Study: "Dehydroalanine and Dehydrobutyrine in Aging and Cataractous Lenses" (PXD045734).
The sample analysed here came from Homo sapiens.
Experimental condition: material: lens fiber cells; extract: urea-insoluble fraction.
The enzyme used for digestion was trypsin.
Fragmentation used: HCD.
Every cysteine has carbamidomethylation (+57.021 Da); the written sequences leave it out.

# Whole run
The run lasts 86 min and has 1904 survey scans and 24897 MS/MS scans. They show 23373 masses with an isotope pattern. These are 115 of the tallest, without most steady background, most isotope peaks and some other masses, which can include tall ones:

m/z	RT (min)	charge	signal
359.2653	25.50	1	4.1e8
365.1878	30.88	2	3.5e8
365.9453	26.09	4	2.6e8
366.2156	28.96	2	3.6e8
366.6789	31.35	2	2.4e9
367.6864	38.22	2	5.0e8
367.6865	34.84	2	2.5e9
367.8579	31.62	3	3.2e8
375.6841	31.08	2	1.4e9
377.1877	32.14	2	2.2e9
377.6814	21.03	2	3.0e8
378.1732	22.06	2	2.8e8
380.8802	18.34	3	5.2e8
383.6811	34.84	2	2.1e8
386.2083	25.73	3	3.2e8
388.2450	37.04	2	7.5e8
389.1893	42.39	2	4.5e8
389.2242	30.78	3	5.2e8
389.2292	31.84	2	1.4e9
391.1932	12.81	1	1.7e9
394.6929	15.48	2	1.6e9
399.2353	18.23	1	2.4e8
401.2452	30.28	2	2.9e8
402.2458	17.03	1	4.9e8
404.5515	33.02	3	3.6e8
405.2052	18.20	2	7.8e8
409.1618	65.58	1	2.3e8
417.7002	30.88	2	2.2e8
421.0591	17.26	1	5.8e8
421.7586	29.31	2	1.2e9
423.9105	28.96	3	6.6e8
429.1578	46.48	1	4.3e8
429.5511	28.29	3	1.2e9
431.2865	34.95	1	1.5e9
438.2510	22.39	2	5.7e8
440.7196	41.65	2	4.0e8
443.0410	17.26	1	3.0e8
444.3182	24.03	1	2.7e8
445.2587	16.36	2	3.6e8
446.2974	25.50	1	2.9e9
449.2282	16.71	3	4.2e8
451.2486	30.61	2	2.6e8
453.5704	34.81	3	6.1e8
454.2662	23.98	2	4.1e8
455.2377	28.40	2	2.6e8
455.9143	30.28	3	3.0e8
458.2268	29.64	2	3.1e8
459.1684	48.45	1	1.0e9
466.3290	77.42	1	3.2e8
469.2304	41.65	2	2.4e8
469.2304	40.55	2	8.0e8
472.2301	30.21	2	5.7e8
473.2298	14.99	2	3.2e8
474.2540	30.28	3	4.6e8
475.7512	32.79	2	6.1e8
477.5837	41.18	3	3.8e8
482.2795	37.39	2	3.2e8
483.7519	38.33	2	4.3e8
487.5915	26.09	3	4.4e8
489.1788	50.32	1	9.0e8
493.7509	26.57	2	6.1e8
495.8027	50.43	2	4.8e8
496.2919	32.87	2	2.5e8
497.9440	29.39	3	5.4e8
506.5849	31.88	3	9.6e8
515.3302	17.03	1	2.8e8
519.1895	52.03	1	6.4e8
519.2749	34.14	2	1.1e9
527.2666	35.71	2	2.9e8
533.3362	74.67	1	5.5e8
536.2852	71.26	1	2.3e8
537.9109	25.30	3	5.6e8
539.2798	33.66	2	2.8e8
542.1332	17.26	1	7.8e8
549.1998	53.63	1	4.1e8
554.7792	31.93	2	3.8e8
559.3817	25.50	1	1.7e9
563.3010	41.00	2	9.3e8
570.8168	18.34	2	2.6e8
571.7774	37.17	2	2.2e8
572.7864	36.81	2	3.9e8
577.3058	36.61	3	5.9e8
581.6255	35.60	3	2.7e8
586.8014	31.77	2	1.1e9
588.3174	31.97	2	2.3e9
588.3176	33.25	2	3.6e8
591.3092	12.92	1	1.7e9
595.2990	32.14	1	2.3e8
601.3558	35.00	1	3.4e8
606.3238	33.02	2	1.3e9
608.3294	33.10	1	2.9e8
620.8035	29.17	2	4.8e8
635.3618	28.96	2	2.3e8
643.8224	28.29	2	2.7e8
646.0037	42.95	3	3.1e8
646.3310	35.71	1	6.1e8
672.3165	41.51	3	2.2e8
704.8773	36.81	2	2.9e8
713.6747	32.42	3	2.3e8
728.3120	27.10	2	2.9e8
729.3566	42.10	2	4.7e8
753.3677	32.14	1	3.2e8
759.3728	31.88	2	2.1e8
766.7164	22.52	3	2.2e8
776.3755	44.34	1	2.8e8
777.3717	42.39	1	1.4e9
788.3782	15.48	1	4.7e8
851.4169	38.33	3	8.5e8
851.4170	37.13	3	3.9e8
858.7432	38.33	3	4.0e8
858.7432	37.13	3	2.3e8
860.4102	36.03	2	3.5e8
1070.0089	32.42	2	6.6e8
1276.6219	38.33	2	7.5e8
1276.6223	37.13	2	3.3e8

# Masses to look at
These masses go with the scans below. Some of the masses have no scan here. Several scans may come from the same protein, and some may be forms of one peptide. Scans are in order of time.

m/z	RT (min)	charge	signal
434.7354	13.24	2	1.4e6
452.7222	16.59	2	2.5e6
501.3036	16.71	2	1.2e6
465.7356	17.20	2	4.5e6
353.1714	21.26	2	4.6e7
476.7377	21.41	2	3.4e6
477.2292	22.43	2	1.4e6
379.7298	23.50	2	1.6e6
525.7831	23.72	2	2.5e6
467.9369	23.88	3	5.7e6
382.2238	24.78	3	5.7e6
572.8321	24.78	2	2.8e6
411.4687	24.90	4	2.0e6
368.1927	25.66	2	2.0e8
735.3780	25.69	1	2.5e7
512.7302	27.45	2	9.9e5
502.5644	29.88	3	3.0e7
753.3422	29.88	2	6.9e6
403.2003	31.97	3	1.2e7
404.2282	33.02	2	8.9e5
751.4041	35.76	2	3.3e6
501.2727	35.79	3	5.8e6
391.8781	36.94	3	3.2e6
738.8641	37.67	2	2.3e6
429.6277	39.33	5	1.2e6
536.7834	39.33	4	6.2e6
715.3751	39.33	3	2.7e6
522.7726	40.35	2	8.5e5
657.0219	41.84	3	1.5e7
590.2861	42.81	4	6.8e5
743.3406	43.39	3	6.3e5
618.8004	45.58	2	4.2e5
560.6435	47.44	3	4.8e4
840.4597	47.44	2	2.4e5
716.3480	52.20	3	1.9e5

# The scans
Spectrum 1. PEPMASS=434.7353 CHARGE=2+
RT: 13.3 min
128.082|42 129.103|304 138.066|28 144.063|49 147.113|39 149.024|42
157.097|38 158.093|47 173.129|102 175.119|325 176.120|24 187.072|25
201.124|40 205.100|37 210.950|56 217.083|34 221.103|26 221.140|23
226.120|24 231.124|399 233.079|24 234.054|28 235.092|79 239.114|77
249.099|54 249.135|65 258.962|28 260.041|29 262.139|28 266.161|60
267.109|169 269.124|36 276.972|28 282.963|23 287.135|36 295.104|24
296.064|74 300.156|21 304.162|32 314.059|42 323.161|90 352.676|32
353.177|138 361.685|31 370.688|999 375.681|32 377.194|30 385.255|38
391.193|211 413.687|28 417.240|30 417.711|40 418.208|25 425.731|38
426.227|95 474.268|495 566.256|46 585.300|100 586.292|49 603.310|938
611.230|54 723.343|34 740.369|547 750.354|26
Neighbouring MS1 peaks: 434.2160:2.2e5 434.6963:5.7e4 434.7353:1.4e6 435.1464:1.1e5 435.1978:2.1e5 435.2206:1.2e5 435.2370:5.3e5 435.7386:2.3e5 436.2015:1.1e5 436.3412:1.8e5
Identified fragments: 175.12 y1 +R | 304.16 y2 +E | 474.27 y4 +GL | 603.31 y5 +E | 740.37 y6 +H | 370.69 y6++ | 266.16 b2 +KH | 158.09 y1-NH3 | 287.14 y2-NH3 | 585.30 y5-H2O | 723.34 y6-NH3 | 361.69 y6-H2O++ | 249.14 b2-NH3 | 377.19 b3-H2O | 425.73 precursor-H2O++ | 426.23 precursor-NH3++ | 187.07 int EG | 239.11 int HE-CO | 249.10 int HE-H2O | 267.11 int HE | 300.16 int EGL
Best match: KHEGLER - 0.99
From: Spectrin alpha chain, non-erythrocytic 1 (SPTAN1, Q13813)

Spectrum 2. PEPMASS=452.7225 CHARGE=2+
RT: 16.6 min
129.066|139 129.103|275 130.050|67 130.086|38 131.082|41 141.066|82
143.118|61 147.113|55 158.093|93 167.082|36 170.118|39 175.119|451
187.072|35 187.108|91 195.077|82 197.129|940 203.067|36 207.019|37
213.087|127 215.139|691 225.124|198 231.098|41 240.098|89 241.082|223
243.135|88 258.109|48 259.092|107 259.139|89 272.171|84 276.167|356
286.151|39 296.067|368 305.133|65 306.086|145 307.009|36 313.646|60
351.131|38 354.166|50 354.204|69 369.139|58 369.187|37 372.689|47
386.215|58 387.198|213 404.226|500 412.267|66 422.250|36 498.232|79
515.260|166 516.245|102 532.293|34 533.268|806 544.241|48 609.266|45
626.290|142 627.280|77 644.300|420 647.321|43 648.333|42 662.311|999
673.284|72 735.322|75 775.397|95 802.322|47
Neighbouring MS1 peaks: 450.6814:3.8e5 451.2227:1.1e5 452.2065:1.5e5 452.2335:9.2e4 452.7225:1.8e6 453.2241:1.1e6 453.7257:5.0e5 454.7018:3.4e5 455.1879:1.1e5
Identified fragments: 175.12 y1 +R | 276.17 y2 +T | 404.23 y3 +Q | 533.27 y4 +E | 662.31 y5 +E | 775.40 y6 +L | 243.14 b2 +EL | 158.09 y1-NH3 | 259.14 y2-NH3 | 386.22 y3-H2O | 387.20 y3-NH3 | 515.26 y4-H2O | 516.25 y4-NH3 | 644.30 y5-H2O | 225.12 b2-H2O | 354.17 b3-H2O | 215.14 a2 | 231.10 int EE-CO | 240.10 int EQ-H2O | 241.08 int EE-H2O | 258.11 int EQ | 259.09 int EE
Best match: ELEEQTR - 0.99
From: Moesin (MSN, P26038) (or a close relative)

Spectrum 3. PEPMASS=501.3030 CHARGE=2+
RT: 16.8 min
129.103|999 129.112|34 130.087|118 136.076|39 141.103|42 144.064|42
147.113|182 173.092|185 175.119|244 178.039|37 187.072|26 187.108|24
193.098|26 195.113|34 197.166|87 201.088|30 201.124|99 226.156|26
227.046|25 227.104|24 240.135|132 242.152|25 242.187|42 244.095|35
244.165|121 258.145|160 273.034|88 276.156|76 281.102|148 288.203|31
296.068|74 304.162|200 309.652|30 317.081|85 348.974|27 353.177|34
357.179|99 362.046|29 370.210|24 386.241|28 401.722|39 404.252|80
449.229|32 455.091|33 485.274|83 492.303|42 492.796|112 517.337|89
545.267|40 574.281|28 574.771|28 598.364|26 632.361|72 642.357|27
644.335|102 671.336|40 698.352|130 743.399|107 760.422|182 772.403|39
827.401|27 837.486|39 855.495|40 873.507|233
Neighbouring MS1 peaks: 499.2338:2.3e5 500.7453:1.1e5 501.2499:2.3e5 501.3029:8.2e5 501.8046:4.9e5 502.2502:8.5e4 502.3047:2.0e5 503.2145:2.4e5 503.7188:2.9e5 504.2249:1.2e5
Identified fragments: 147.11 y1 +K | 276.16 y2 +E | 404.25 y3 +K | 517.34 y4 +I | 632.36 y5 +D | 760.42 y6 +Q | 873.51 y7 +L | 242.19 b2 +KL | 485.27 b4 +QD | 598.36 b5 +I | 855.50 b7 +KE | 129.10 y1-H2O | 130.09 y1-NH3 | 258.15 y2-H2O | 386.24 y3-H2O | 743.40 y6-NH3 | 837.49 b7-H2O | 492.30 precursor-H2O++ | 492.80 precursor-NH3++ | 357.18 int LQD
Best match: KLQDIKEK - 0.99
From: Single-pass membrane and coiled-coil domain-containing protein 3 (SMCO3, A2RU48)

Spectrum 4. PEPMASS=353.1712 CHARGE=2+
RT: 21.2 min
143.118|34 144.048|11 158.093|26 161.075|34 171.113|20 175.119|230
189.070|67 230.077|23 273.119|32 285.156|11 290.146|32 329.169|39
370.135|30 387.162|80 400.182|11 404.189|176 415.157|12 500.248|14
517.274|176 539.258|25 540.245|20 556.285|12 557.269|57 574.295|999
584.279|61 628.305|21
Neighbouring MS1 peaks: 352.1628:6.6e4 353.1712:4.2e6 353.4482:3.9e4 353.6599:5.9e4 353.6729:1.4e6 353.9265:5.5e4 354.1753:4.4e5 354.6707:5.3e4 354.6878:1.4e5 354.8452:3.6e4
Identified fragments: 175.12 y1 +R | 404.19 y4 +GN[+0.9840]G | 517.27 y5 +L | 574.30 y6 +G | 189.07 b2 +MG | 158.09 y1-NH3 | 387.16 y4-NH3 | 500.25 y5-NH3 | 557.27 y6-NH3 | 161.08 a2 | 143.12 int GL-CO | 171.11 int GL | 230.08 int GN[+0.9840]G
Best match: MGLGN[+0.9840]GR - 0.45 or MGLGGN[+0.9840]R - 0.25
These differ by one swap of neighbours.
From: Golgi membrane protein 1 (GOLM1, Q8NBJ4), if the peptide is right

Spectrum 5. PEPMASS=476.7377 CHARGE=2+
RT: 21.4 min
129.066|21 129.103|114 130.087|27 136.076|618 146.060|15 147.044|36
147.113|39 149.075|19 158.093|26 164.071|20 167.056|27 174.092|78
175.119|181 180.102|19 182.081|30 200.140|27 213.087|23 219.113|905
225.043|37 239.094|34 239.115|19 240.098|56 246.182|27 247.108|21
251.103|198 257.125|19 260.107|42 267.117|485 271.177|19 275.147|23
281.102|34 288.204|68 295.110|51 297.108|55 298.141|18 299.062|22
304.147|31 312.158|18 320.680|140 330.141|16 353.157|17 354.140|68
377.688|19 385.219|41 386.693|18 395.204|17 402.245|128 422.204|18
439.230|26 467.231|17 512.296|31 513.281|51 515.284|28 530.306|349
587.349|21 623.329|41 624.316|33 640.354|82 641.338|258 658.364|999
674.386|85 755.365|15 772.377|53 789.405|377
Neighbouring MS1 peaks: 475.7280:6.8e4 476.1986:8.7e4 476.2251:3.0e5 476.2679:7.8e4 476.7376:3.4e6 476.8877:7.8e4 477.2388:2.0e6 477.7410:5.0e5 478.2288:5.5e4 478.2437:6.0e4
Identified fragments: 175.12 y1 +R | 288.20 y2 +I | 402.25 y3 +N | 530.31 y4 +Q | 658.36 y5 +Q | 789.41 y6 +M | 395.20 y6++ | 295.11 b2 +YM | 158.09 y1-NH3 | 271.18 y2-NH3 | 385.22 y3-NH3 | 512.30 y4-H2O | 513.28 y4-NH3 | 641.34 y5-NH3 | 772.38 y6-NH3 | 386.69 y6-NH3++ | 267.12 a2 | 257.13 int QQ | 260.11 int MQ | 136.08 imm(Y)
Best match: YMQQNIR - 0.99
From: Cadherin-2 (CDH2, P19022)

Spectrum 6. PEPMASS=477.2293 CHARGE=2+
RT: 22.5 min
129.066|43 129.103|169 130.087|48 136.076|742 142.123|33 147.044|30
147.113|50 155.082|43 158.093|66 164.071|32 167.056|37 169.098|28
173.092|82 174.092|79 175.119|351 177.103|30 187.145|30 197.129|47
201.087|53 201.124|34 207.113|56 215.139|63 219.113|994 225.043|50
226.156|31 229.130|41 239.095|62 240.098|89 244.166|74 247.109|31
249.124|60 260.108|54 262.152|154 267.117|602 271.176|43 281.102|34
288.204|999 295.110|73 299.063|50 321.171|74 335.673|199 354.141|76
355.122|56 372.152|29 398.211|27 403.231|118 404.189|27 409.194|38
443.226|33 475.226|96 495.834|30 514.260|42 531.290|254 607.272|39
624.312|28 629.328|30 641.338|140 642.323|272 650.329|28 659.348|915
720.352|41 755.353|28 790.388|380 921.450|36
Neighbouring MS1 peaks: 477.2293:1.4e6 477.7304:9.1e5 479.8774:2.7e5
Compared with scan 5, the neutral mass is about 0.98 Da heavier. The peaks in common include that scan's b2, y1 and y2. Moved by the same mass: that scan's y3 to 403.23, y4 to 531.29, y5 to 659.35, y6 to 790.39.
Identified fragments: 175.12 y1 +R | 288.20 y2 +I | 403.23 y3 +N[+0.9840] | 531.29 y4 +Q | 659.35 y5 +Q | 790.39 y6 +M | 295.11 b2 +YM | 158.09 y1-NH3 | 271.18 y2-NH3 | 514.26 y4-NH3 | 642.32 y5-NH3 | 267.12 a2 | 260.11 int MQ | 372.15 int QQN[+0.9840] | 136.08 imm(Y)
Best match: YMQQN[+0.9840]IR - 0.99
From: Cadherin-2 (CDH2, P19022)

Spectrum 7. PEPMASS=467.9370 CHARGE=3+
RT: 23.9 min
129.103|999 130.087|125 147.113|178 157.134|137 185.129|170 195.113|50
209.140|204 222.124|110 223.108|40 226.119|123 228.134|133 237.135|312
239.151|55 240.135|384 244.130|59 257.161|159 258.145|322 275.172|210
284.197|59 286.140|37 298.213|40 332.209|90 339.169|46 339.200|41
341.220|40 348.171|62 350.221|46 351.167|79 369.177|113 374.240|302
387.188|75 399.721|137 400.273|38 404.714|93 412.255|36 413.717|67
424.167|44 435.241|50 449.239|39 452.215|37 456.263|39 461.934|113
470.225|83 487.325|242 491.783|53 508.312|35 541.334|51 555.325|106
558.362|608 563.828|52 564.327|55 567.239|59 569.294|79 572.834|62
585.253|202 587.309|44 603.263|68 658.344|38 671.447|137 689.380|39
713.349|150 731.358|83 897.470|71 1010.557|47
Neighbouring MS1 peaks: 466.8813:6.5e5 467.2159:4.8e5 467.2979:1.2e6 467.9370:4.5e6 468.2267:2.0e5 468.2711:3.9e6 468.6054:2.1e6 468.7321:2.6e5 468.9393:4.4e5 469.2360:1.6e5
Identified fragments: 147.11 y1 +K | 275.17 y2 +Q | 374.24 y3 +V | 487.33 y4 +I | 558.36 y5 +A | 671.45 y6 +I | 400.27 y7++ +K | 508.31 y9++ +TD | 572.83 y10++ +E | 258.15 b2 +EK | 387.19 b3 +E | 603.26 b5 +TD | 731.36 b6 +K | 129.10 y1-H2O | 130.09 y1-NH3 | 257.16 y2-H2O | 541.33 y5-NH3 | 563.83 y10-H2O++ | 240.14 b2-H2O | 369.18 b3-H2O | 470.23 b4-H2O | 585.25 b5-H2O | 713.35 b6-H2O | 413.72 b7-H2O++ | 897.47 b8-H2O | 449.24 b8-H2O++ | 1010.56 b9-H2O | 461.93 precursor-H2O+++ | 157.13 int IA-CO | 185.13 int IA | 228.13 int VQ | 244.13 int DK | 284.20 int AIV | 298.21 int IAI | 341.22 int IVQ | 412.26 int AIVQ | 564.33 y10-H2O++ M+1
Best match: EKETDKIAIVQK - 0.99
From: Single-pass membrane and coiled-coil domain-containing protein 3 (SMCO3, A2RU48)

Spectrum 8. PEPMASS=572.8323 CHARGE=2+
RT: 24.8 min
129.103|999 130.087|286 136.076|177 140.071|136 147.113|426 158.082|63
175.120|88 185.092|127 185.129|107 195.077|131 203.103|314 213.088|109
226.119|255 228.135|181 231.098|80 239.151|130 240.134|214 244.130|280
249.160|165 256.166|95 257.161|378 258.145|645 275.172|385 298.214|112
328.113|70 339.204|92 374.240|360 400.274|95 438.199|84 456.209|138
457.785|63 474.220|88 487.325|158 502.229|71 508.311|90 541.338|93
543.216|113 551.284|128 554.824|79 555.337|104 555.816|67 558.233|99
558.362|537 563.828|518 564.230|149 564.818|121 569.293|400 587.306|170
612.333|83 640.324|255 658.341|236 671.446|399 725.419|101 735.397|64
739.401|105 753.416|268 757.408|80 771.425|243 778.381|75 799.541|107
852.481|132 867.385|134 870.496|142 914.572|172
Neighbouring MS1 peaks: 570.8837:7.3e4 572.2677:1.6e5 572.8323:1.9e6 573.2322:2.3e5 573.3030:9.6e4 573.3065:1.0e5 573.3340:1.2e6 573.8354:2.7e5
Against scan 7, the neutral mass is about 257.14 Da lighter. The peaks in common include scan 7's y1, y2, y3, y4, y5, y6, y7++ and y9++. Shifted by that mass: scan 7's b6 to 474.22 (b4 here).
Identified fragments: 147.11 y1 +K | 275.17 y2 +Q | 374.24 y3 +V | 487.33 y4 +I | 558.36 y5 +A | 671.45 y6 +I | 799.54 y7 +K | 400.27 y7++ | 914.57 y8 +D | 457.79 y8++ | 508.31 y9++ +T | 231.10 b2 +ET | 474.22 b4 +DK | 587.31 b5 +I | 658.34 b6 +A | 771.43 b7 +I | 870.50 b8 +V | 129.10 y1-H2O | 130.09 y1-NH3 | 257.16 y2-H2O | 258.15 y2-NH3 | 541.34 y5-NH3 | 213.09 b2-H2O | 328.11 b3-H2O | 456.21 b4-H2O | 569.29 b5-H2O | 753.42 b7-H2O | 852.48 b8-H2O | 203.10 a2 | 563.83 precursor-H2O++ | 185.13 int IA | 228.14 int VQ | 244.13 int DK | 298.21 int IAI
Best match: ETDKIAIVQK - 0.99
From: Single-pass membrane and coiled-coil domain-containing protein 3 (SMCO3, A2RU48)

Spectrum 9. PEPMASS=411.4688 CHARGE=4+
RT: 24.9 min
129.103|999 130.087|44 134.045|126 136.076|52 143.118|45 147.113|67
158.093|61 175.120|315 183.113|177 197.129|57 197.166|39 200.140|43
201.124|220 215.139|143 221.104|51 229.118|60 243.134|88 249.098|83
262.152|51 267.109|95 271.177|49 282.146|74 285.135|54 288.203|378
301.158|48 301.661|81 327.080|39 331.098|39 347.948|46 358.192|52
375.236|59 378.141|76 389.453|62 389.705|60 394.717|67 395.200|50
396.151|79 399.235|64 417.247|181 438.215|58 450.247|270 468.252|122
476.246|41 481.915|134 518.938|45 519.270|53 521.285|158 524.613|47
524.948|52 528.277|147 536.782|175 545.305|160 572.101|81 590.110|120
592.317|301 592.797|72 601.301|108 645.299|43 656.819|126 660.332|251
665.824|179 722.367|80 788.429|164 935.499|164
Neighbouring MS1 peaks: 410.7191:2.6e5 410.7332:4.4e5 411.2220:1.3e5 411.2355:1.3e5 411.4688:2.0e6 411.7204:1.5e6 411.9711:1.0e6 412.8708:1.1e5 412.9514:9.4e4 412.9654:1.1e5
Identified fragments: 175.12 y1 +R | 288.20 y2 +L | 417.25 y3 +E | 545.31 y4 +Q | 660.33 y5 +N[+0.9840] | 788.43 y6 +K | 394.72 y6++ | 935.50 y7 +F | 468.25 y7++ | 536.78 y8++ +H | 358.19 y8+++ | 601.30 y9++ +E | 665.82 y10++ +E | 722.37 y11++ +L | 481.92 y11+++ | 524.61 y12+++ +K | 200.14 b2 +AK | 158.09 y1-NH3 | 271.18 y2-NH3 | 399.24 y3-H2O | 528.28 y4-NH3 | 656.82 y10-H2O++ | 183.11 b2-NH3 | 215.14 int LE-CO | 243.13 int LE | 249.10 int EH-H2O | 267.11 int EH | 285.14 int HF | 378.14 int EEH-H2O | 396.15 int EEH | 524.95 y12+++ M+1
Best match: AKLEEHFKN[+0.9840]QELR - 0.98
From: Importin-5 (IPO5, O00410)

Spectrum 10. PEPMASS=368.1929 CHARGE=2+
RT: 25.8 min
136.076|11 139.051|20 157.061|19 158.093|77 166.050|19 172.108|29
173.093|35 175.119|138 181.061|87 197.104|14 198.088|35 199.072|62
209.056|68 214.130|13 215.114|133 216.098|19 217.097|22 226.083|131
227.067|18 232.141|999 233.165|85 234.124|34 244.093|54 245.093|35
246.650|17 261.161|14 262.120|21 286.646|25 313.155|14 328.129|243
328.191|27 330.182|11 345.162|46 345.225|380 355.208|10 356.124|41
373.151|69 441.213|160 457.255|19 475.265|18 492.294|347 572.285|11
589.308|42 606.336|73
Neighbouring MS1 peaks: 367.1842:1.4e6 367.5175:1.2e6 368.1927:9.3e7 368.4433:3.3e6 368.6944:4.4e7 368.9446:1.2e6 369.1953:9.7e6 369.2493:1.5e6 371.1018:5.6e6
Identified fragments: 175.12 y1 +R | 232.14 y2 +G | 345.23 y3 +I | 492.29 y4 +F | 246.65 y4++ | 244.09 b3 +GAD | 158.09 y1-NH3 | 214.13 y2-H2O | 215.11 y2-NH3 | 475.27 y4-NH3 | 589.31 y5-H2O | 226.08 b3-H2O | 373.15 b4-H2O | 216.10 a3 | 233.17 int FI-CO | 261.16 int FI
Best match: GADFIGR - 0.90
From: Adhesion G protein-coupled receptor L2 (ADGRL2, O95490)

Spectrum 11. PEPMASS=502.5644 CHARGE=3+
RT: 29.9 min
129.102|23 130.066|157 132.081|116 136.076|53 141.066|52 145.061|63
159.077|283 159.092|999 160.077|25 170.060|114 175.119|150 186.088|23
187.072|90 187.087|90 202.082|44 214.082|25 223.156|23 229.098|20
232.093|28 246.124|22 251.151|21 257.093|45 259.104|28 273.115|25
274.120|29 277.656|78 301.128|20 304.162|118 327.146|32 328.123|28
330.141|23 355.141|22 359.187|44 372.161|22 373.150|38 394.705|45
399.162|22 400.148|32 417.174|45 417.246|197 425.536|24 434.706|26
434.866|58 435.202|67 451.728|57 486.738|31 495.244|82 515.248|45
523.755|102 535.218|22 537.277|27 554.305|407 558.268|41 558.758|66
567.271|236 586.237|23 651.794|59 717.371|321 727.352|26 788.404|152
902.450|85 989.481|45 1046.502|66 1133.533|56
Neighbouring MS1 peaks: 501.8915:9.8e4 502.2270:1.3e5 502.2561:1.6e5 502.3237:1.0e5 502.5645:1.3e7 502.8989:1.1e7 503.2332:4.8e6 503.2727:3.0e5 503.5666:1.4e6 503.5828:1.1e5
Identified fragments: 175.12 y1 +R | 304.16 y2 +E | 417.25 y3 +I | 554.31 y4 +H | 277.66 y4++ | 717.37 y5 +Y | 359.19 y5++ | 788.40 y6 +A | 394.71 y6++ | 902.45 y7 +N | 451.73 y7++ | 989.48 y8 +S | 495.24 y8++ | 1046.50 y9 +G | 523.76 y9++ | 1133.53 y10 +S | 567.27 y10++ | 187.07 b2 +DA | 373.15 b3 +W | 537.28 y4-NH3 | 558.27 y10-H2O++ | 558.76 y10-NH3++ | 651.79 y11-NH3++ | 355.14 b3-H2O | 159.08 a2 | 145.06 int SG | 186.09 int NA | 202.08 int SN | 214.08 int SGS-H2O | 223.16 int HI-CO | 232.09 int SGS | 246.12 int WS-CO | 251.15 int HI | 259.10 int GSN | 274.12 int WS | 301.13 int YH | 330.14 int GSNA | 136.08 imm(Y) | 159.09 imm(W)
Best match: DAWSGSNAYHIER - 0.99
From: Beta-crystallin A3 (CRYBA1, P05813)

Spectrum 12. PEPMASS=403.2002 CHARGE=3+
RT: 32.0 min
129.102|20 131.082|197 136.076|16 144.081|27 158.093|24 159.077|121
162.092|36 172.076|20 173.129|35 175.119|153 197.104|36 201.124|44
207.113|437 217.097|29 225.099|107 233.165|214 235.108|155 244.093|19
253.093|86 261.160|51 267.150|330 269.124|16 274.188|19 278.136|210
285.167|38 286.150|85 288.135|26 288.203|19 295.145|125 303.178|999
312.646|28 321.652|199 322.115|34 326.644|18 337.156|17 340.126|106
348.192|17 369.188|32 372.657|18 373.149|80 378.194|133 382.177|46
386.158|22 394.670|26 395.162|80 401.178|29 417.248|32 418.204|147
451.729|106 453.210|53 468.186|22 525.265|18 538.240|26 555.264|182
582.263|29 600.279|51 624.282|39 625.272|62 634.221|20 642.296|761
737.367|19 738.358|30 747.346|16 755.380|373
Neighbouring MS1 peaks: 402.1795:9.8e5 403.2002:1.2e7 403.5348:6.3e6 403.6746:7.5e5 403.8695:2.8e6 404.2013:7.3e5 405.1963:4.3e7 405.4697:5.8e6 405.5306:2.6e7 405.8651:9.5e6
Identified fragments: 175.12 y1 +R | 303.18 y2 +Q | 418.20 y3 +D | 555.26 y4 +H | 278.14 y4++ | 642.30 y5 +S | 321.65 y5++ | 755.38 y6 +L | 378.19 y6++ | 451.73 y7++ +F | 525.27 y8++ +F | 159.08 b2 +AS | 453.21 b4 +FF | 158.09 y1-NH3 | 285.17 y2-H2O | 286.15 y2-NH3 | 401.18 y3-NH3 | 538.24 y4-NH3 | 624.28 y5-H2O | 625.27 y5-NH3 | 312.65 y5-H2O++ | 737.37 y6-H2O | 738.36 y6-NH3 | 369.19 y6-H2O++ | 288.14 b3-H2O | 131.08 a2 | 173.13 int LS-CO | 197.10 int SH-CO | 201.12 int LS | 207.11 int SF-CO | 217.10 int SF-H2O | 225.10 int SH | 233.17 int FL-CO | 235.11 int SF | 244.09 int DQ | 253.09 int HD | 261.16 int FL | 267.15 int FF-CO | 295.15 int FF | 322.12 int SHD-H2O | 340.13 int SHD | 348.19 int FLS | 382.18 int SFF | 468.19 int SHDQ
Best match: ASFFLSHDQR - 0.99
From: Phosphatidylinositol 4-phosphate 5-kinase-like protein 1 (PIP5KL1, Q5T9C9)

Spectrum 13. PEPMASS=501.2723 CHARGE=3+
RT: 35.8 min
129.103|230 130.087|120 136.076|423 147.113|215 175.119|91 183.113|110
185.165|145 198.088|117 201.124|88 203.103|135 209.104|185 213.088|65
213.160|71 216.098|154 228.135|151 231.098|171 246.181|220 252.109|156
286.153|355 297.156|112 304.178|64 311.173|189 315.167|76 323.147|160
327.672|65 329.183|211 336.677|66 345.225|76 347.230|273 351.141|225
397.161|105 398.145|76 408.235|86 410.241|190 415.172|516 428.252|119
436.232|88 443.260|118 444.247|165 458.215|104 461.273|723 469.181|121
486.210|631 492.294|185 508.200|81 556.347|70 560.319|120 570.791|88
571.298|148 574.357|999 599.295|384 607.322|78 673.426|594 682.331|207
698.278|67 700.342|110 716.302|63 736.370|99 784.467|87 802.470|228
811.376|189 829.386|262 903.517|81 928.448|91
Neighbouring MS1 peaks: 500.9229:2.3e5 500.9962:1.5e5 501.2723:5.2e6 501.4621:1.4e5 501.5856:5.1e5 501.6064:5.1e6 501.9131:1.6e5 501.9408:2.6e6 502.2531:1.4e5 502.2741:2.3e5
Identified fragments: 147.11 y1 +K | 246.18 y2 +V | 347.23 y3 +T | 461.27 y4 +N | 574.36 y5 +I | 673.43 y6 +V | 802.47 y7 +E | 903.52 y8 +T | 415.17 b3 +YNH | 486.21 b4 +A | 599.30 b5 +I | 700.34 b6 +T | 829.39 b7 +E | 928.45 b8 +V | 129.10 y1-H2O | 130.09 y1-NH3 | 443.26 y4-H2O | 444.25 y4-NH3 | 556.35 y5-H2O | 397.16 b3-H2O | 398.15 b3-NH3 | 469.18 b4-NH3 | 682.33 b6-H2O | 811.38 b7-H2O | 458.22 a4 | 571.30 a5 | 183.11 int TV-H2O | 185.17 int VI-CO | 198.09 int NT-H2O | 201.12 int TV | 203.10 int TE-CO | 209.10 int HA | 213.09 int TE-H2O | 213.16 int VI | 216.10 int NT | 228.14 int IN | 231.10 int TE | 252.11 int NH | 297.16 int NTV-H2O | 311.17 int INT-H2O | 315.17 int NTV | 323.15 int NHA | 329.18 int INT | 428.25 int VINT | 436.23 int NHAI | 136.08 imm(Y)
Best match: YNHAITEVINTVK - 0.99
From: Single-pass membrane and coiled-coil domain-containing protein 3 (SMCO3, A2RU48)

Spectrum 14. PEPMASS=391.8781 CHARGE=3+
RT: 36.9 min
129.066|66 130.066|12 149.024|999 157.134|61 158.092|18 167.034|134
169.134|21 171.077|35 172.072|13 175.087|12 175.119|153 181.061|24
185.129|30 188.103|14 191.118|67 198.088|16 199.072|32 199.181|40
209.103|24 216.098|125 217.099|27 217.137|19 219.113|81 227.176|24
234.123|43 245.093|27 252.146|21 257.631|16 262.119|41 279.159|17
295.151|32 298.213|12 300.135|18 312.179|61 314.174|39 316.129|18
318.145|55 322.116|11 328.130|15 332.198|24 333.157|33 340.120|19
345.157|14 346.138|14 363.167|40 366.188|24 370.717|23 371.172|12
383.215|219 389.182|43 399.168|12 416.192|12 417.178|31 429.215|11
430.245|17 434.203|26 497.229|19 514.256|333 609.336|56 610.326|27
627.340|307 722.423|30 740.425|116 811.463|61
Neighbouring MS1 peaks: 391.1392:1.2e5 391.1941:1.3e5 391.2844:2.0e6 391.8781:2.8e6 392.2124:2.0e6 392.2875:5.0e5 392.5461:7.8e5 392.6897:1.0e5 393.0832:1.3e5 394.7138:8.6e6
Identified fragments: 175.12 y1 +R | 312.18 y2 +H | 383.22 y3 +A | 514.26 y4 +M | 257.63 y4++ | 627.34 y5 +L | 314.17 y5++ | 740.43 y6 +I | 370.72 y6++ | 811.46 y7 +A | 216.10 b2 +TN | 363.17 b3 +F | 434.20 b4 +A | 158.09 y1-NH3 | 295.15 y2-NH3 | 366.19 y3-NH3 | 497.23 y4-NH3 | 198.09 b2-H2O | 199.07 b2-NH3 | 345.16 b3-H2O | 346.14 b3-NH3 | 416.19 b4-H2O | 417.18 b4-NH3 | 188.10 a2 | 157.13 int AI-CO | 185.13 int AI | 191.12 int FA-CO | 199.18 int IL-CO | 209.10 int AH | 219.11 int FA | 227.18 int IL | 234.12 int NF-CO | 262.12 int NF | 298.21 int AIL | 332.20 int FAI | 333.16 int NFA
Best match: TNFAILMAHR - 0.99
From: Adhesion G protein-coupled receptor L2 (ADGRL2, O95490)

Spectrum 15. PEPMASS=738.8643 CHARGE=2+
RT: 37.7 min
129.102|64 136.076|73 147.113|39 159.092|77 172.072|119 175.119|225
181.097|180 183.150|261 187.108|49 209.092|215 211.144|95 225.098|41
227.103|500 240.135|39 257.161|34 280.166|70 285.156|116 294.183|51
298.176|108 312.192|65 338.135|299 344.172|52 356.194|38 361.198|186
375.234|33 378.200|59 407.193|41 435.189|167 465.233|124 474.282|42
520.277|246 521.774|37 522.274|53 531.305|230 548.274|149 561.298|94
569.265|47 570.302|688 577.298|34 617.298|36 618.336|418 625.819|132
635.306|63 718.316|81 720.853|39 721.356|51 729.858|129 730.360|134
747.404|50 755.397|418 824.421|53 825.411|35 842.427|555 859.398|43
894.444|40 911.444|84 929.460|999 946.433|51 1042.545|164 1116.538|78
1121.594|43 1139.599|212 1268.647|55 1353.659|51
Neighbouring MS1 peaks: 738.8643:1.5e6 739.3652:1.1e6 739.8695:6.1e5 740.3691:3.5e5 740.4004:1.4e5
Identified fragments: no assignments
Best match: not identified

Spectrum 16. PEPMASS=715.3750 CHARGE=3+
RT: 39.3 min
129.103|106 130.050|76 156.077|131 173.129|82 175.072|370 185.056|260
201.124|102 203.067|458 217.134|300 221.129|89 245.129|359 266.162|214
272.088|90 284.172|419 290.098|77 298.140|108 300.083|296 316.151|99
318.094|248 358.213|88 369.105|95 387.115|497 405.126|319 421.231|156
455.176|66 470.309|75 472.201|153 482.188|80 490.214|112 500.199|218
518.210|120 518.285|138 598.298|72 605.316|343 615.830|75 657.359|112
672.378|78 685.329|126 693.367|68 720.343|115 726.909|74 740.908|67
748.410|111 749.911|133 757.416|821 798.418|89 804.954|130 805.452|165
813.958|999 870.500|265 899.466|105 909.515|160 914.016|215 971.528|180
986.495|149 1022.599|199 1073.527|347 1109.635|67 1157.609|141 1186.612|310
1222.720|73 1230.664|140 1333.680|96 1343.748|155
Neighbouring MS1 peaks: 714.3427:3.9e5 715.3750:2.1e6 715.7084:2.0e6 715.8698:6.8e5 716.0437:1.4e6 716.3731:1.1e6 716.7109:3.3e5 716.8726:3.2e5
Identified fragments: 284.17 y2 +HK | 421.23 y3 +H | 518.29 y4 +P | 605.32 y5 +S | 720.34 y6 +D | 1157.61 y10 | 657.36 y11++ +R | 757.42 y13++ +SL | 813.96 y14++ +L | 870.50 y15++ +L | 914.02 y16++ +S | 971.53 y17++ +D | 203.07 b2 +DS | 318.09 b3 +D | 405.13 b4 +S | 518.21 b5 +L | 129.10 y1-H2O | 266.16 y2-H2O | 748.41 y13-H2O++ | 804.95 y14-H2O++ | 805.45 y14-NH3++ | 185.06 b2-H2O | 300.08 b3-H2O | 387.12 b4-H2O | 500.20 b5-H2O | 175.07 a2 | 290.10 a3 | 490.21 a5 | 173.13 int SL-CO | 201.12 int SL | 298.14 int DSL-H2O | 316.15 int DSL | 470.31 int LSLR
Best match: DSDSLLSLRPLNIDSPHHK - 0.99
From: Beta-crystallin B3 (CRYBB3, P26998)

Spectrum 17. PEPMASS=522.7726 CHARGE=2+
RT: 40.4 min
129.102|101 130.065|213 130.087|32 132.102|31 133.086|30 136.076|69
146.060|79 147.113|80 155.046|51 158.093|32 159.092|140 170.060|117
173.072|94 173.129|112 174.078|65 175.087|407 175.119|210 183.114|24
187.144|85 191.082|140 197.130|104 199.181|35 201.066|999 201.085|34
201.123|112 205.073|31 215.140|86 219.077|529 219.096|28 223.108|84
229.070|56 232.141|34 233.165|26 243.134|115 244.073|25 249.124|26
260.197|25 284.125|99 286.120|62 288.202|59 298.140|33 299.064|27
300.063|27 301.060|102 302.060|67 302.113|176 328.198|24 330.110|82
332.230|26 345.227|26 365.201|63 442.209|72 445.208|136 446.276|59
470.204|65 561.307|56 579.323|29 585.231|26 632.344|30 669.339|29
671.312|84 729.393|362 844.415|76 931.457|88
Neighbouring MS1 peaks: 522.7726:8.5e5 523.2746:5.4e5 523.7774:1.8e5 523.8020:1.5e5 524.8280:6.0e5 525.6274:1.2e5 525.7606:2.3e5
Identified fragments: 147.11 y1 +K | 260.20 y2 +L | 446.28 y3 +W | 561.31 y4 +N[+0.9840] | 632.34 y5 +A | 729.39 y6 +P | 365.20 y6++ | 844.42 y7 +D | 931.46 y8 +S | 201.12 b2 +LS | 129.10 y1-H2O | 130.09 y1-NH3 | 183.11 b2-H2O | 298.14 b3-H2O | 173.13 a2 | 284.13 int DPA | 470.20 int PAN[+0.9840]W | 159.09 imm(W)
Best match: LSDPAN[+0.9840]WLK - 0.99
From: Cadherin-2 (CDH2, P19022)

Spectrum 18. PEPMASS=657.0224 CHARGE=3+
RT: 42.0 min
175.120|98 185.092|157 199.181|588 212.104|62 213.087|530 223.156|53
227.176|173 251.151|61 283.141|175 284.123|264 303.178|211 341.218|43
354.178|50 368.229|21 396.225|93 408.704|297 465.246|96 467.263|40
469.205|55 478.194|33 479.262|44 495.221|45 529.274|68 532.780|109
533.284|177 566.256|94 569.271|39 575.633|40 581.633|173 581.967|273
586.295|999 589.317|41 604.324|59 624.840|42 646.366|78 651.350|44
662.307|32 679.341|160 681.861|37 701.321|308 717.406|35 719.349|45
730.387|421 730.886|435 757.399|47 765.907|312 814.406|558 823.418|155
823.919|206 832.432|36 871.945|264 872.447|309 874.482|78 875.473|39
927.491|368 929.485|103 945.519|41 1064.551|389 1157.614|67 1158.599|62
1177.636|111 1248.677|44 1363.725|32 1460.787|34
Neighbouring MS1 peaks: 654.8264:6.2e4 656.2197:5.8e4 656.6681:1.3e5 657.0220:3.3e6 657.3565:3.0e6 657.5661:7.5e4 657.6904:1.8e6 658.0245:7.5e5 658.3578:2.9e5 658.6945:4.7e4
Identified fragments: 175.12 y1 +R | 303.18 y2 +Q | 529.27 y4 +PE | 586.30 y5 +G | 701.32 y6 +D | 814.41 y7 +L | 927.49 y8 +I | 1064.55 y9 +H | 532.78 y9++ | 1177.64 y10 +L | 589.32 y10++ | 1248.68 y11 +A | 624.84 y11++ | 681.86 y12++ +N | 730.39 y13++ +P | 765.91 y14++ +A | 823.42 y15++ +D | 871.95 y16++ +P | 581.63 y16+++ | 227.18 b2 +LL | 569.27 y5-NH3 | 757.40 y14-NH3++ | 199.18 a2 | 651.35 precursor-NH3+++ | 185.09 int PD-CO | 212.10 int PN | 213.09 int PD | 223.16 int LH-CO | 251.15 int LH | 283.14 int APN | 284.12 int PDA | 354.18 int APNA | 396.23 int PNAL | 479.26 int HILD | 495.22 int PDAPN | 533.28 int PNALH | 566.26 int PDAPNA | 646.37 int PNALHI | 581.97 y16+++ M+1 | 730.89 y13++ M+1 | 823.92 y15++ M+1 | 872.45 y16++ M+1
Best match: LLPDAPNALHILDGPEQR - 0.99
From: Phosphatidylinositol 4-phosphate 5-kinase-like protein 1 (PIP5KL1, Q5T9C9)

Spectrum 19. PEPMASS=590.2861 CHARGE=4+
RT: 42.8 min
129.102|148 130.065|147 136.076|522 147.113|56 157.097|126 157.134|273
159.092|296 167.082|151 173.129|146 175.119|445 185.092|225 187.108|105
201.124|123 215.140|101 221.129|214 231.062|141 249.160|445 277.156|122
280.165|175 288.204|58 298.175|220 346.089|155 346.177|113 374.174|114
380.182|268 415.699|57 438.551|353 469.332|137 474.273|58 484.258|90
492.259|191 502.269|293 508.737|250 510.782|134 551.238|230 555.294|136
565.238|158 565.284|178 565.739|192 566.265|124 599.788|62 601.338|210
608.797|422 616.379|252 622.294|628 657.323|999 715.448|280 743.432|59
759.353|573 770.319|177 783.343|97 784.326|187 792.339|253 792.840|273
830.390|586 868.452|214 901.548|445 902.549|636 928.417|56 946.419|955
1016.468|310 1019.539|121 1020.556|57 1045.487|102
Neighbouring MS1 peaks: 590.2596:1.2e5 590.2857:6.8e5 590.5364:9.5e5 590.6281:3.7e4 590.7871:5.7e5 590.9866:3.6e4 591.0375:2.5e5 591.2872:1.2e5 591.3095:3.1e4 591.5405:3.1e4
Identified fragments: 175.12 y1 +R | 622.29 y5 | 759.35 y6 +H | 380.18 y6++ | 830.39 y7 +A | 415.70 y7++ | 1016.47 y8 +W | 508.74 y8++ | 608.80 y10++ +SL | 657.32 y11++ +P | 438.55 y11+++ | 502.27 b4 | 601.34 b5 +V | 946.42 b8 +DDD | 1045.49 b9 +V | 599.79 y10-H2O++ | 484.26 b4-H2O | 928.42 b8-H2O | 474.27 a4 | 157.10 int PS-CO | 167.08 int PS-H2O | 173.13 int SL-CO | 185.09 int PS | 201.12 int SL | 231.06 int DD | 280.17 int PSL-H2O | 298.18 int PSL | 346.09 int DDD | 374.17 int MEI | 555.29 int PSLWA | 159.09 imm(W)
Best match: KMEIVDDDVPSLWAHGFQDR - 0.99
From: Beta-crystallin B3 (CRYBB3, P26998)

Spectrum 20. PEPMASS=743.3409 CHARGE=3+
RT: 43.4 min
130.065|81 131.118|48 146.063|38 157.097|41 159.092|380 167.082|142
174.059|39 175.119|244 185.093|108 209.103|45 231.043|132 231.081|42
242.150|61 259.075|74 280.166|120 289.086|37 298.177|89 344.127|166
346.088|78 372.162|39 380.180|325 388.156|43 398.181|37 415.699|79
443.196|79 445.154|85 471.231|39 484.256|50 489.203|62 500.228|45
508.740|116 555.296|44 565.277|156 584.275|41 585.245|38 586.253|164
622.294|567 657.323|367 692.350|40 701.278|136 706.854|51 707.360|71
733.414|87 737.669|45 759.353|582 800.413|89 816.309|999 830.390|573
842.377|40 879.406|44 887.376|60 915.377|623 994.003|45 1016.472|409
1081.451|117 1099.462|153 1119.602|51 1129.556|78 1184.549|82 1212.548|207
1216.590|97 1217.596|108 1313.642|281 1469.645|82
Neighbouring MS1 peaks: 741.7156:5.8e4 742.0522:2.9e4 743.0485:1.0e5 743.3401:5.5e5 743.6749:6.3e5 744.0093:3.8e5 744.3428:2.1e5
Against scan 19, the neutral mass is about 130.11 Da lighter. Shared peaks include scan 19's y5, y6, y6++, y7, y7++, y8, y8++ and y11++. Moved by the same mass: that scan's b4 to 372.16 (b3 here), b5 to 471.23 (b4 here), b8 to 816.31 (b7 here), b9 to 915.38 (b8 here).
Identified fragments: 175.12 y1 +R | 565.28 y4 +FQD | 622.29 y5 +G | 759.35 y6 +H | 380.18 y6++ | 830.39 y7 +A | 415.70 y7++ | 1016.47 y8 +W | 508.74 y8++ | 1129.56 y9 +L | 1216.59 y10 +S | 1313.64 y11 +P | 657.32 y11++ | 706.85 y12++ +V | 879.41 y15++ +DDD | 259.08 b2 +M[+15.9949]E[-18.0106] | 372.16 b3 +I | 471.23 b4 +V | 586.25 b5 +D | 701.28 b6 +D | 816.31 b7 +D | 915.38 b8 +V | 1099.46 b10 +PS | 1212.55 b11 +L | 500.23 y8-NH3++ | 1081.45 b10-H2O | 231.08 a2 | 1184.55 a11 | 737.67 precursor-NH3+++ | 157.10 int PS-CO | 167.08 int PS-H2O | 185.09 int PS | 209.10 int AH | 280.17 int PSL-H2O | 298.18 int PSL | 346.09 int DDD | 445.15 int VDDD | 484.26 int PSLW | 555.30 int PSLWA | 692.35 int PSLWAH | 159.09 imm(W) | 707.36 y12++ M+1 | 1217.60 y10 M+1
Best match: M[+15.9949]E[-18.0106]IVDDDVPSLWAHGFQDR - 0.90
From: Beta-crystallin B3 (CRYBB3, P26998)

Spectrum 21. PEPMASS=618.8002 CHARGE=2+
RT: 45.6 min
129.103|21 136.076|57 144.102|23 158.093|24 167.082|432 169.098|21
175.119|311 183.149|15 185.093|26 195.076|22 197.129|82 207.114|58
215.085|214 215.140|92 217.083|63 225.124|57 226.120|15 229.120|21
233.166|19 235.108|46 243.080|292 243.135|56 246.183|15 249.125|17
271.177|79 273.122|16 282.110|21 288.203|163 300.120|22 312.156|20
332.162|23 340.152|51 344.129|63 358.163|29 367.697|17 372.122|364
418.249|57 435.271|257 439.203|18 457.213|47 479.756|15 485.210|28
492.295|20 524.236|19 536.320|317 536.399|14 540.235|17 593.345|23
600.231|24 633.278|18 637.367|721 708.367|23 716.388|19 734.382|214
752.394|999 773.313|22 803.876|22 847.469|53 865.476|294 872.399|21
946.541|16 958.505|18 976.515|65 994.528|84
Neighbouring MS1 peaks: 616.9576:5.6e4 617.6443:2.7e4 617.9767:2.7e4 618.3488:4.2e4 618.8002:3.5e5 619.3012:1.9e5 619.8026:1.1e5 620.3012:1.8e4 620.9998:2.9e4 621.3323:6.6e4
Identified fragments: 175.12 y1 +R | 288.20 y2 +L | 435.27 y3 +F | 536.32 y4 +T | 637.37 y5 +T | 752.39 y6 +D | 865.48 y7 +L | 994.53 y8 +E | 243.08 b2 +[-17.0265]-QM | 372.12 b3 +E | 485.21 b4 +L | 600.23 b5 +D | 158.09 y1-NH3 | 271.18 y2-NH3 | 418.25 y3-NH3 | 734.38 y6-H2O | 367.70 y6-H2O++ | 847.47 y7-H2O | 976.52 y8-H2O | 215.09 a2 | 344.13 a3 | 457.21 a4 | 215.14 int EL-CO | 217.08 int DT | 225.12 int EL-H2O | 229.12 int LD | 243.14 int EL | 249.13 int TF | 340.15 int ELD-H2O | 358.16 int ELD
Best match: [-17.0265]-QMELDTTFLR - 0.99
From: Phosphatidylinositol 4-phosphate 5-kinase-like protein 1 (PIP5KL1, Q5T9C9)

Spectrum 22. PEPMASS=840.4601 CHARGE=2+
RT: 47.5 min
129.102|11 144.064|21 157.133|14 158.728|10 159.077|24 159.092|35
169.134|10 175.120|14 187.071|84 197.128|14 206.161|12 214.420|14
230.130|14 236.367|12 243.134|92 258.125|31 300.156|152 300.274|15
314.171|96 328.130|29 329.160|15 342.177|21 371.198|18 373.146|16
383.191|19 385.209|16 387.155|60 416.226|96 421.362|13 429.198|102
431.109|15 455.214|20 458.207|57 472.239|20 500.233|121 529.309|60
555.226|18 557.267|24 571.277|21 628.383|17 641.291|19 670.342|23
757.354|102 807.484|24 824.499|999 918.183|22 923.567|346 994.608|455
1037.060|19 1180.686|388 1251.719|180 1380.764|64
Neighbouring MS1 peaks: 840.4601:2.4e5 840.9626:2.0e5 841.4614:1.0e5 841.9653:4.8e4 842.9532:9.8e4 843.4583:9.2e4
Identified fragments: 175.12 y1 +R | 416.23 y4 +GPS | 529.31 y5 +L | 628.38 y6 +V | 824.50 y8 +PV | 923.57 y9 +V | 994.61 y10 +A | 1180.69 y11 +W | 1251.72 y12 +A | 1380.76 y13 +E | 187.07 b2 +N[+0.9840]A | 300.16 b3 +L | 429.20 b4 +E | 500.23 b5 +A | 757.35 b7 +WA | 342.18 y3-NH3 | 159.08 a2 | 472.24 a5 | 169.13 int VP-CO | 197.13 int VP | 230.13 int AW-CO | 243.13 int LE | 258.13 int AW | 314.17 int ALE | 329.16 int AWA | 385.21 int ALEA | 458.21 int EAWA | 159.09 imm(W)
Best match: N[+0.9840]ALEAWAVPVVLGPSR - 0.98
From: 3-galactosyl-N-acetylglucosaminide 4-alpha-L-fucosyltransferase FUT3 (FUT3, P21217) (or a close relative)

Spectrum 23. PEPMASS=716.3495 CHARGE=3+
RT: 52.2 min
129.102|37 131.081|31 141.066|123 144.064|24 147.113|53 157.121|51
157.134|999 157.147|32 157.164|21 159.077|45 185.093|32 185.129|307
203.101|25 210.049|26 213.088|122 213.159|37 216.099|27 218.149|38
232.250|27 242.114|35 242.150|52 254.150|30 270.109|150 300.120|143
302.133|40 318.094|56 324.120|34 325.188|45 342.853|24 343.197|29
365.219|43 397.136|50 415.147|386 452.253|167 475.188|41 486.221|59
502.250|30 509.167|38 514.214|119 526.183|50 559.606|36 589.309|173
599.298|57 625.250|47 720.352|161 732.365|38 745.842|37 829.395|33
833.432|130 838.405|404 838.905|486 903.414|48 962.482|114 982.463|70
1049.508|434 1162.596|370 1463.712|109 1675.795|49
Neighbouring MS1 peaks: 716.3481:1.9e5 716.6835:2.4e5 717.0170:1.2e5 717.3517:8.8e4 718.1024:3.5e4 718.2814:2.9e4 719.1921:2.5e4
Identified fragments: 147.11 y1 +K | 218.15 y2 +A | 365.22 y3 +F | 452.25 y4 +S | 589.31 y5 +H | 720.35 y6 +M | 833.43 y7 +I | 962.48 y8 +E | 1049.51 y9 +S | 1162.60 y10 +L | 1463.71 y13 +SDV | 732.37 y13++ | 1675.80 y15 +PD | 838.41 y15++ | 185.13 b2 +AI | 242.15 b3 +G | 343.20 b4 +T | 129.10 y1-H2O | 829.40 y15-H2O++ | 325.19 b4-H2O | 157.13 a2 | 131.08 int GT-CO | 141.07 int GT-H2O | 159.08 int GT | 185.09 int PD-CO | 213.09 int PD | 213.16 int VL | 300.12 int PDS | 302.13 int SDV | 318.09 int DSD | 415.15 int PDSD | 514.21 int PDSDV | 838.91 y15++ M+1
Best match: AIGTEPDSDVLSEIMHSFAK - 0.99
From: Importin-5 (IPO5, O00410)

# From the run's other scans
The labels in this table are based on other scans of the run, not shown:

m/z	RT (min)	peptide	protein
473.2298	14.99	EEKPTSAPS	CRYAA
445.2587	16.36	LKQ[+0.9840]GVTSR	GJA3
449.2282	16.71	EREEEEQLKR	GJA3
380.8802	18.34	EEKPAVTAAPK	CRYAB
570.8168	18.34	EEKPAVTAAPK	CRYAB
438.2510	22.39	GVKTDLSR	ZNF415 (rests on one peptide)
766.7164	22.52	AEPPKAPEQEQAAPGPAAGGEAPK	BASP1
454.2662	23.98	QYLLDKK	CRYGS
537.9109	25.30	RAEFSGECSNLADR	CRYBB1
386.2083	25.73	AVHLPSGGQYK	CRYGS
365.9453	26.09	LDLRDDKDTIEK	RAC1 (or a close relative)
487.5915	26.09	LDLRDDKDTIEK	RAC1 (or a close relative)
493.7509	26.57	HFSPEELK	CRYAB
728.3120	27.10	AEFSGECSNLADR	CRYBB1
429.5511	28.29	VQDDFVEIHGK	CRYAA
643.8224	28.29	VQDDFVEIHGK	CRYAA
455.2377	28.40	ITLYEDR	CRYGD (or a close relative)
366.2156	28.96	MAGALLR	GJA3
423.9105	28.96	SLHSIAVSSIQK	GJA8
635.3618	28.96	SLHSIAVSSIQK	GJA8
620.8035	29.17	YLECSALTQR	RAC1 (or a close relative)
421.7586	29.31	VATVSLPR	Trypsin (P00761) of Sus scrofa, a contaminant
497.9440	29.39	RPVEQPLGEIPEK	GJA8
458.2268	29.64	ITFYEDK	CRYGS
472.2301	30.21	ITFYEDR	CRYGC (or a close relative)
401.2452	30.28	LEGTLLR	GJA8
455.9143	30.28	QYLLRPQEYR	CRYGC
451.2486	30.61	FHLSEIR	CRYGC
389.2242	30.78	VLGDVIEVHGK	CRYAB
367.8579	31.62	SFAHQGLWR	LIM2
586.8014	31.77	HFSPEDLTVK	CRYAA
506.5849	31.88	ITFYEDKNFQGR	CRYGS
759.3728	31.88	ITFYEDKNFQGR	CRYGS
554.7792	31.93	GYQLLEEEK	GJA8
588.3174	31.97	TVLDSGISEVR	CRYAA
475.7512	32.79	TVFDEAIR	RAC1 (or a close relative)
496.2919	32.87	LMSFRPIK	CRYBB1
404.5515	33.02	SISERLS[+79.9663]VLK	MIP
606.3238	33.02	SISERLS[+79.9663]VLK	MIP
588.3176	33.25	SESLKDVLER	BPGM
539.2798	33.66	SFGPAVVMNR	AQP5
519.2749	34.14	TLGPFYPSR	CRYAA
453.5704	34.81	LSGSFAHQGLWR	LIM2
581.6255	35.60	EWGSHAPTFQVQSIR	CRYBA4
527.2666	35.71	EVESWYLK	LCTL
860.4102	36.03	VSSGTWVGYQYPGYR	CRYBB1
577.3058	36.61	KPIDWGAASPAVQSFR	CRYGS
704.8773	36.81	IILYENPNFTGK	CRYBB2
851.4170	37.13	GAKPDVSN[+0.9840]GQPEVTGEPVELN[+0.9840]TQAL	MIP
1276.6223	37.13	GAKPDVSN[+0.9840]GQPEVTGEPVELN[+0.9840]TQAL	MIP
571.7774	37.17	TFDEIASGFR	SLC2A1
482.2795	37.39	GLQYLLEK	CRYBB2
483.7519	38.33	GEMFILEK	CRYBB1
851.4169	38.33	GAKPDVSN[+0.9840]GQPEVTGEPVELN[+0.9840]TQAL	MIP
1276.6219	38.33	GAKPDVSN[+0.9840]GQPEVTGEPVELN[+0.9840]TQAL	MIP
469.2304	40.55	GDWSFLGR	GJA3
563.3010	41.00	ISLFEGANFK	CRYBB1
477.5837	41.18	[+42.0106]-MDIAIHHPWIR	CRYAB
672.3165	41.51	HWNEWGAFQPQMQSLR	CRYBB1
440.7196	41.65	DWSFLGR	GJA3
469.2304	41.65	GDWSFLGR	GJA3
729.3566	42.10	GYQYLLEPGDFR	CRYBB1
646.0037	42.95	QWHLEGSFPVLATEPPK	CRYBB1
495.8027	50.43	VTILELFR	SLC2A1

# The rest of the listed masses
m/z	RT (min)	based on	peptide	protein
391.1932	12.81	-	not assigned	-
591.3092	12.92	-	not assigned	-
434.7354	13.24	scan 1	KHEGLER	SPTAN1
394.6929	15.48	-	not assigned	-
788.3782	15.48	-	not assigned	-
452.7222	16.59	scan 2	ELEEQTR	MSN (or a close relative)
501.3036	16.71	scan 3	KLQDIKEK	SMCO3
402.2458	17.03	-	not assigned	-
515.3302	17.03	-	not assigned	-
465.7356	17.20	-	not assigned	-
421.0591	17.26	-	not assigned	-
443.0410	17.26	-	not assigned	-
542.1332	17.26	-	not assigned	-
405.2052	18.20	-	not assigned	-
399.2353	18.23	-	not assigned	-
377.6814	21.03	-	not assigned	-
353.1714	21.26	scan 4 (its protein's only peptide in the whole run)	MGLGN[+0.9840]GR (only a guess)	GOLM1, if the peptide is right (rests on one peptide)
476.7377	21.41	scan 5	YMQQNIR	CDH2
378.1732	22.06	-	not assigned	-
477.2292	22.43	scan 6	YMQQN[+0.9840]IR	CDH2
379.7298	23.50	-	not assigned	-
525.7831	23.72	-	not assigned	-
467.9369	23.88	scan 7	EKETDKIAIVQK	SMCO3
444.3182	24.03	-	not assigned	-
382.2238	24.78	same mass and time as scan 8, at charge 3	ETDKIAIVQK	SMCO3
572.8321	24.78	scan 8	ETDKIAIVQK	SMCO3
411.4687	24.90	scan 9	AKLEEHFKN[+0.9840]QELR	IPO5
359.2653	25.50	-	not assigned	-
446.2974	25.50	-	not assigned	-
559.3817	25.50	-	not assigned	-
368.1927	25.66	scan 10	GADFIGR	ADGRL2
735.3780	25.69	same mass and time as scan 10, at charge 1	GADFIGR	ADGRL2
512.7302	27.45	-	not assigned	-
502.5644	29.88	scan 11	DAWSGSNAYHIER	CRYBA1
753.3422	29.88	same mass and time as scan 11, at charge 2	DAWSGSNAYHIER	CRYBA1
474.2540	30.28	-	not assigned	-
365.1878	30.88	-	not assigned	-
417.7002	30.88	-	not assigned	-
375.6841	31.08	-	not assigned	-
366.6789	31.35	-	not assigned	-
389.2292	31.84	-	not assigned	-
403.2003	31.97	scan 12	ASFFLSHDQR	PIP5KL1
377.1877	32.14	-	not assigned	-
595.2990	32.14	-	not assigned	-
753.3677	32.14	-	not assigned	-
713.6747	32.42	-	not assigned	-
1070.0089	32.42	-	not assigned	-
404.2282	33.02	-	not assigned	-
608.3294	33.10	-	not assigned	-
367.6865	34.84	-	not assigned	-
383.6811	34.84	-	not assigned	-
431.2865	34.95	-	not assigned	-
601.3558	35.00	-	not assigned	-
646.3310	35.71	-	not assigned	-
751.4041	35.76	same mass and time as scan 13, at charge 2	YNHAITEVINTVK	SMCO3
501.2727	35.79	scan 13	YNHAITEVINTVK	SMCO3
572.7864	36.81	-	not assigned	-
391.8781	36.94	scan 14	TNFAILMAHR	ADGRL2
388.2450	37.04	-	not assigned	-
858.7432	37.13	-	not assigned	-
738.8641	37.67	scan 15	not assigned	-
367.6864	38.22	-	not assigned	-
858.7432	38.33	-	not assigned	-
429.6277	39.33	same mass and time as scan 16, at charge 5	DSDSLLSLRPLNIDSPHHK	CRYBB3
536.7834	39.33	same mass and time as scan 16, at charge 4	DSDSLLSLRPLNIDSPHHK	CRYBB3
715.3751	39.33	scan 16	DSDSLLSLRPLNIDSPHHK	CRYBB3
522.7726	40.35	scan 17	LSDPAN[+0.9840]WLK	CDH2
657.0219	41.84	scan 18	LLPDAPNALHILDGPEQR	PIP5KL1
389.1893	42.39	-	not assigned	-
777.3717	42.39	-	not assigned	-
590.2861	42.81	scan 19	KMEIVDDDVPSLWAHGFQDR	CRYBB3
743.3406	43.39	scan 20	M[+15.9949]E[-18.0106]IVDDDVPSLWAHGFQDR	CRYBB3
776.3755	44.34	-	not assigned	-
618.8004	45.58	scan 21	[-17.0265]-QMELDTTFLR	PIP5KL1
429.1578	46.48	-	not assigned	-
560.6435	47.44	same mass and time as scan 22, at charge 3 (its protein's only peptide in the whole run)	N[+0.9840]ALEAWAVPVVLGPSR	FUT3 (or a close relative) (rests on one peptide)
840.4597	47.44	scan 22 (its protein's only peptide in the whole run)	N[+0.9840]ALEAWAVPVVLGPSR	FUT3 (or a close relative) (rests on one peptide)
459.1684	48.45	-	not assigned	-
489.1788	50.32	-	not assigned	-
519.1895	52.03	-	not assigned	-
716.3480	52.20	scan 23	AIGTEPDSDVLSEIMHSFAK	IPO5
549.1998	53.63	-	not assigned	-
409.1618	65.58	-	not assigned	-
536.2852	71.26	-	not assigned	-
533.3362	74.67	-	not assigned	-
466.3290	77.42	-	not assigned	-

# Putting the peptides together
- Scans 3, 7, 8 and 13: 4 peptides of Single-pass membrane and coiled-coil domain-containing protein 3 (SMCO3, A2RU48). These scans cover residues 98-115 and 209-221 of its 225 residues.
- Scans 5, 6 and 17: 2 peptides of Cadherin-2 (CDH2, P19022). These scans cover residues 527-533 and 537-545 of its 906 residues.
- Scans 9 and 23: 2 peptides of Importin-5 (IPO5, O00410). These scans cover residues 756-775 and 799-811 of its 1097 residues.
- Scans 10 and 14: 2 peptides of Adhesion G protein-coupled receptor L2 (ADGRL2, O95490). These scans cover residues 737-743 and 825-834 of its 1459 residues.
- Scans 12, 18 and 21: 3 peptides of Phosphatidylinositol 4-phosphate 5-kinase-like protein 1 (PIP5KL1, Q5T9C9). These scans cover residues 140-149, 264-273 and 324-341 of its 394 residues.
- Scans 16, 19 and 20: 3 peptides of Beta-crystallin B3 (CRYBB3, P26998). These scans cover residues 97-115 and 128-147 of its 211 residues.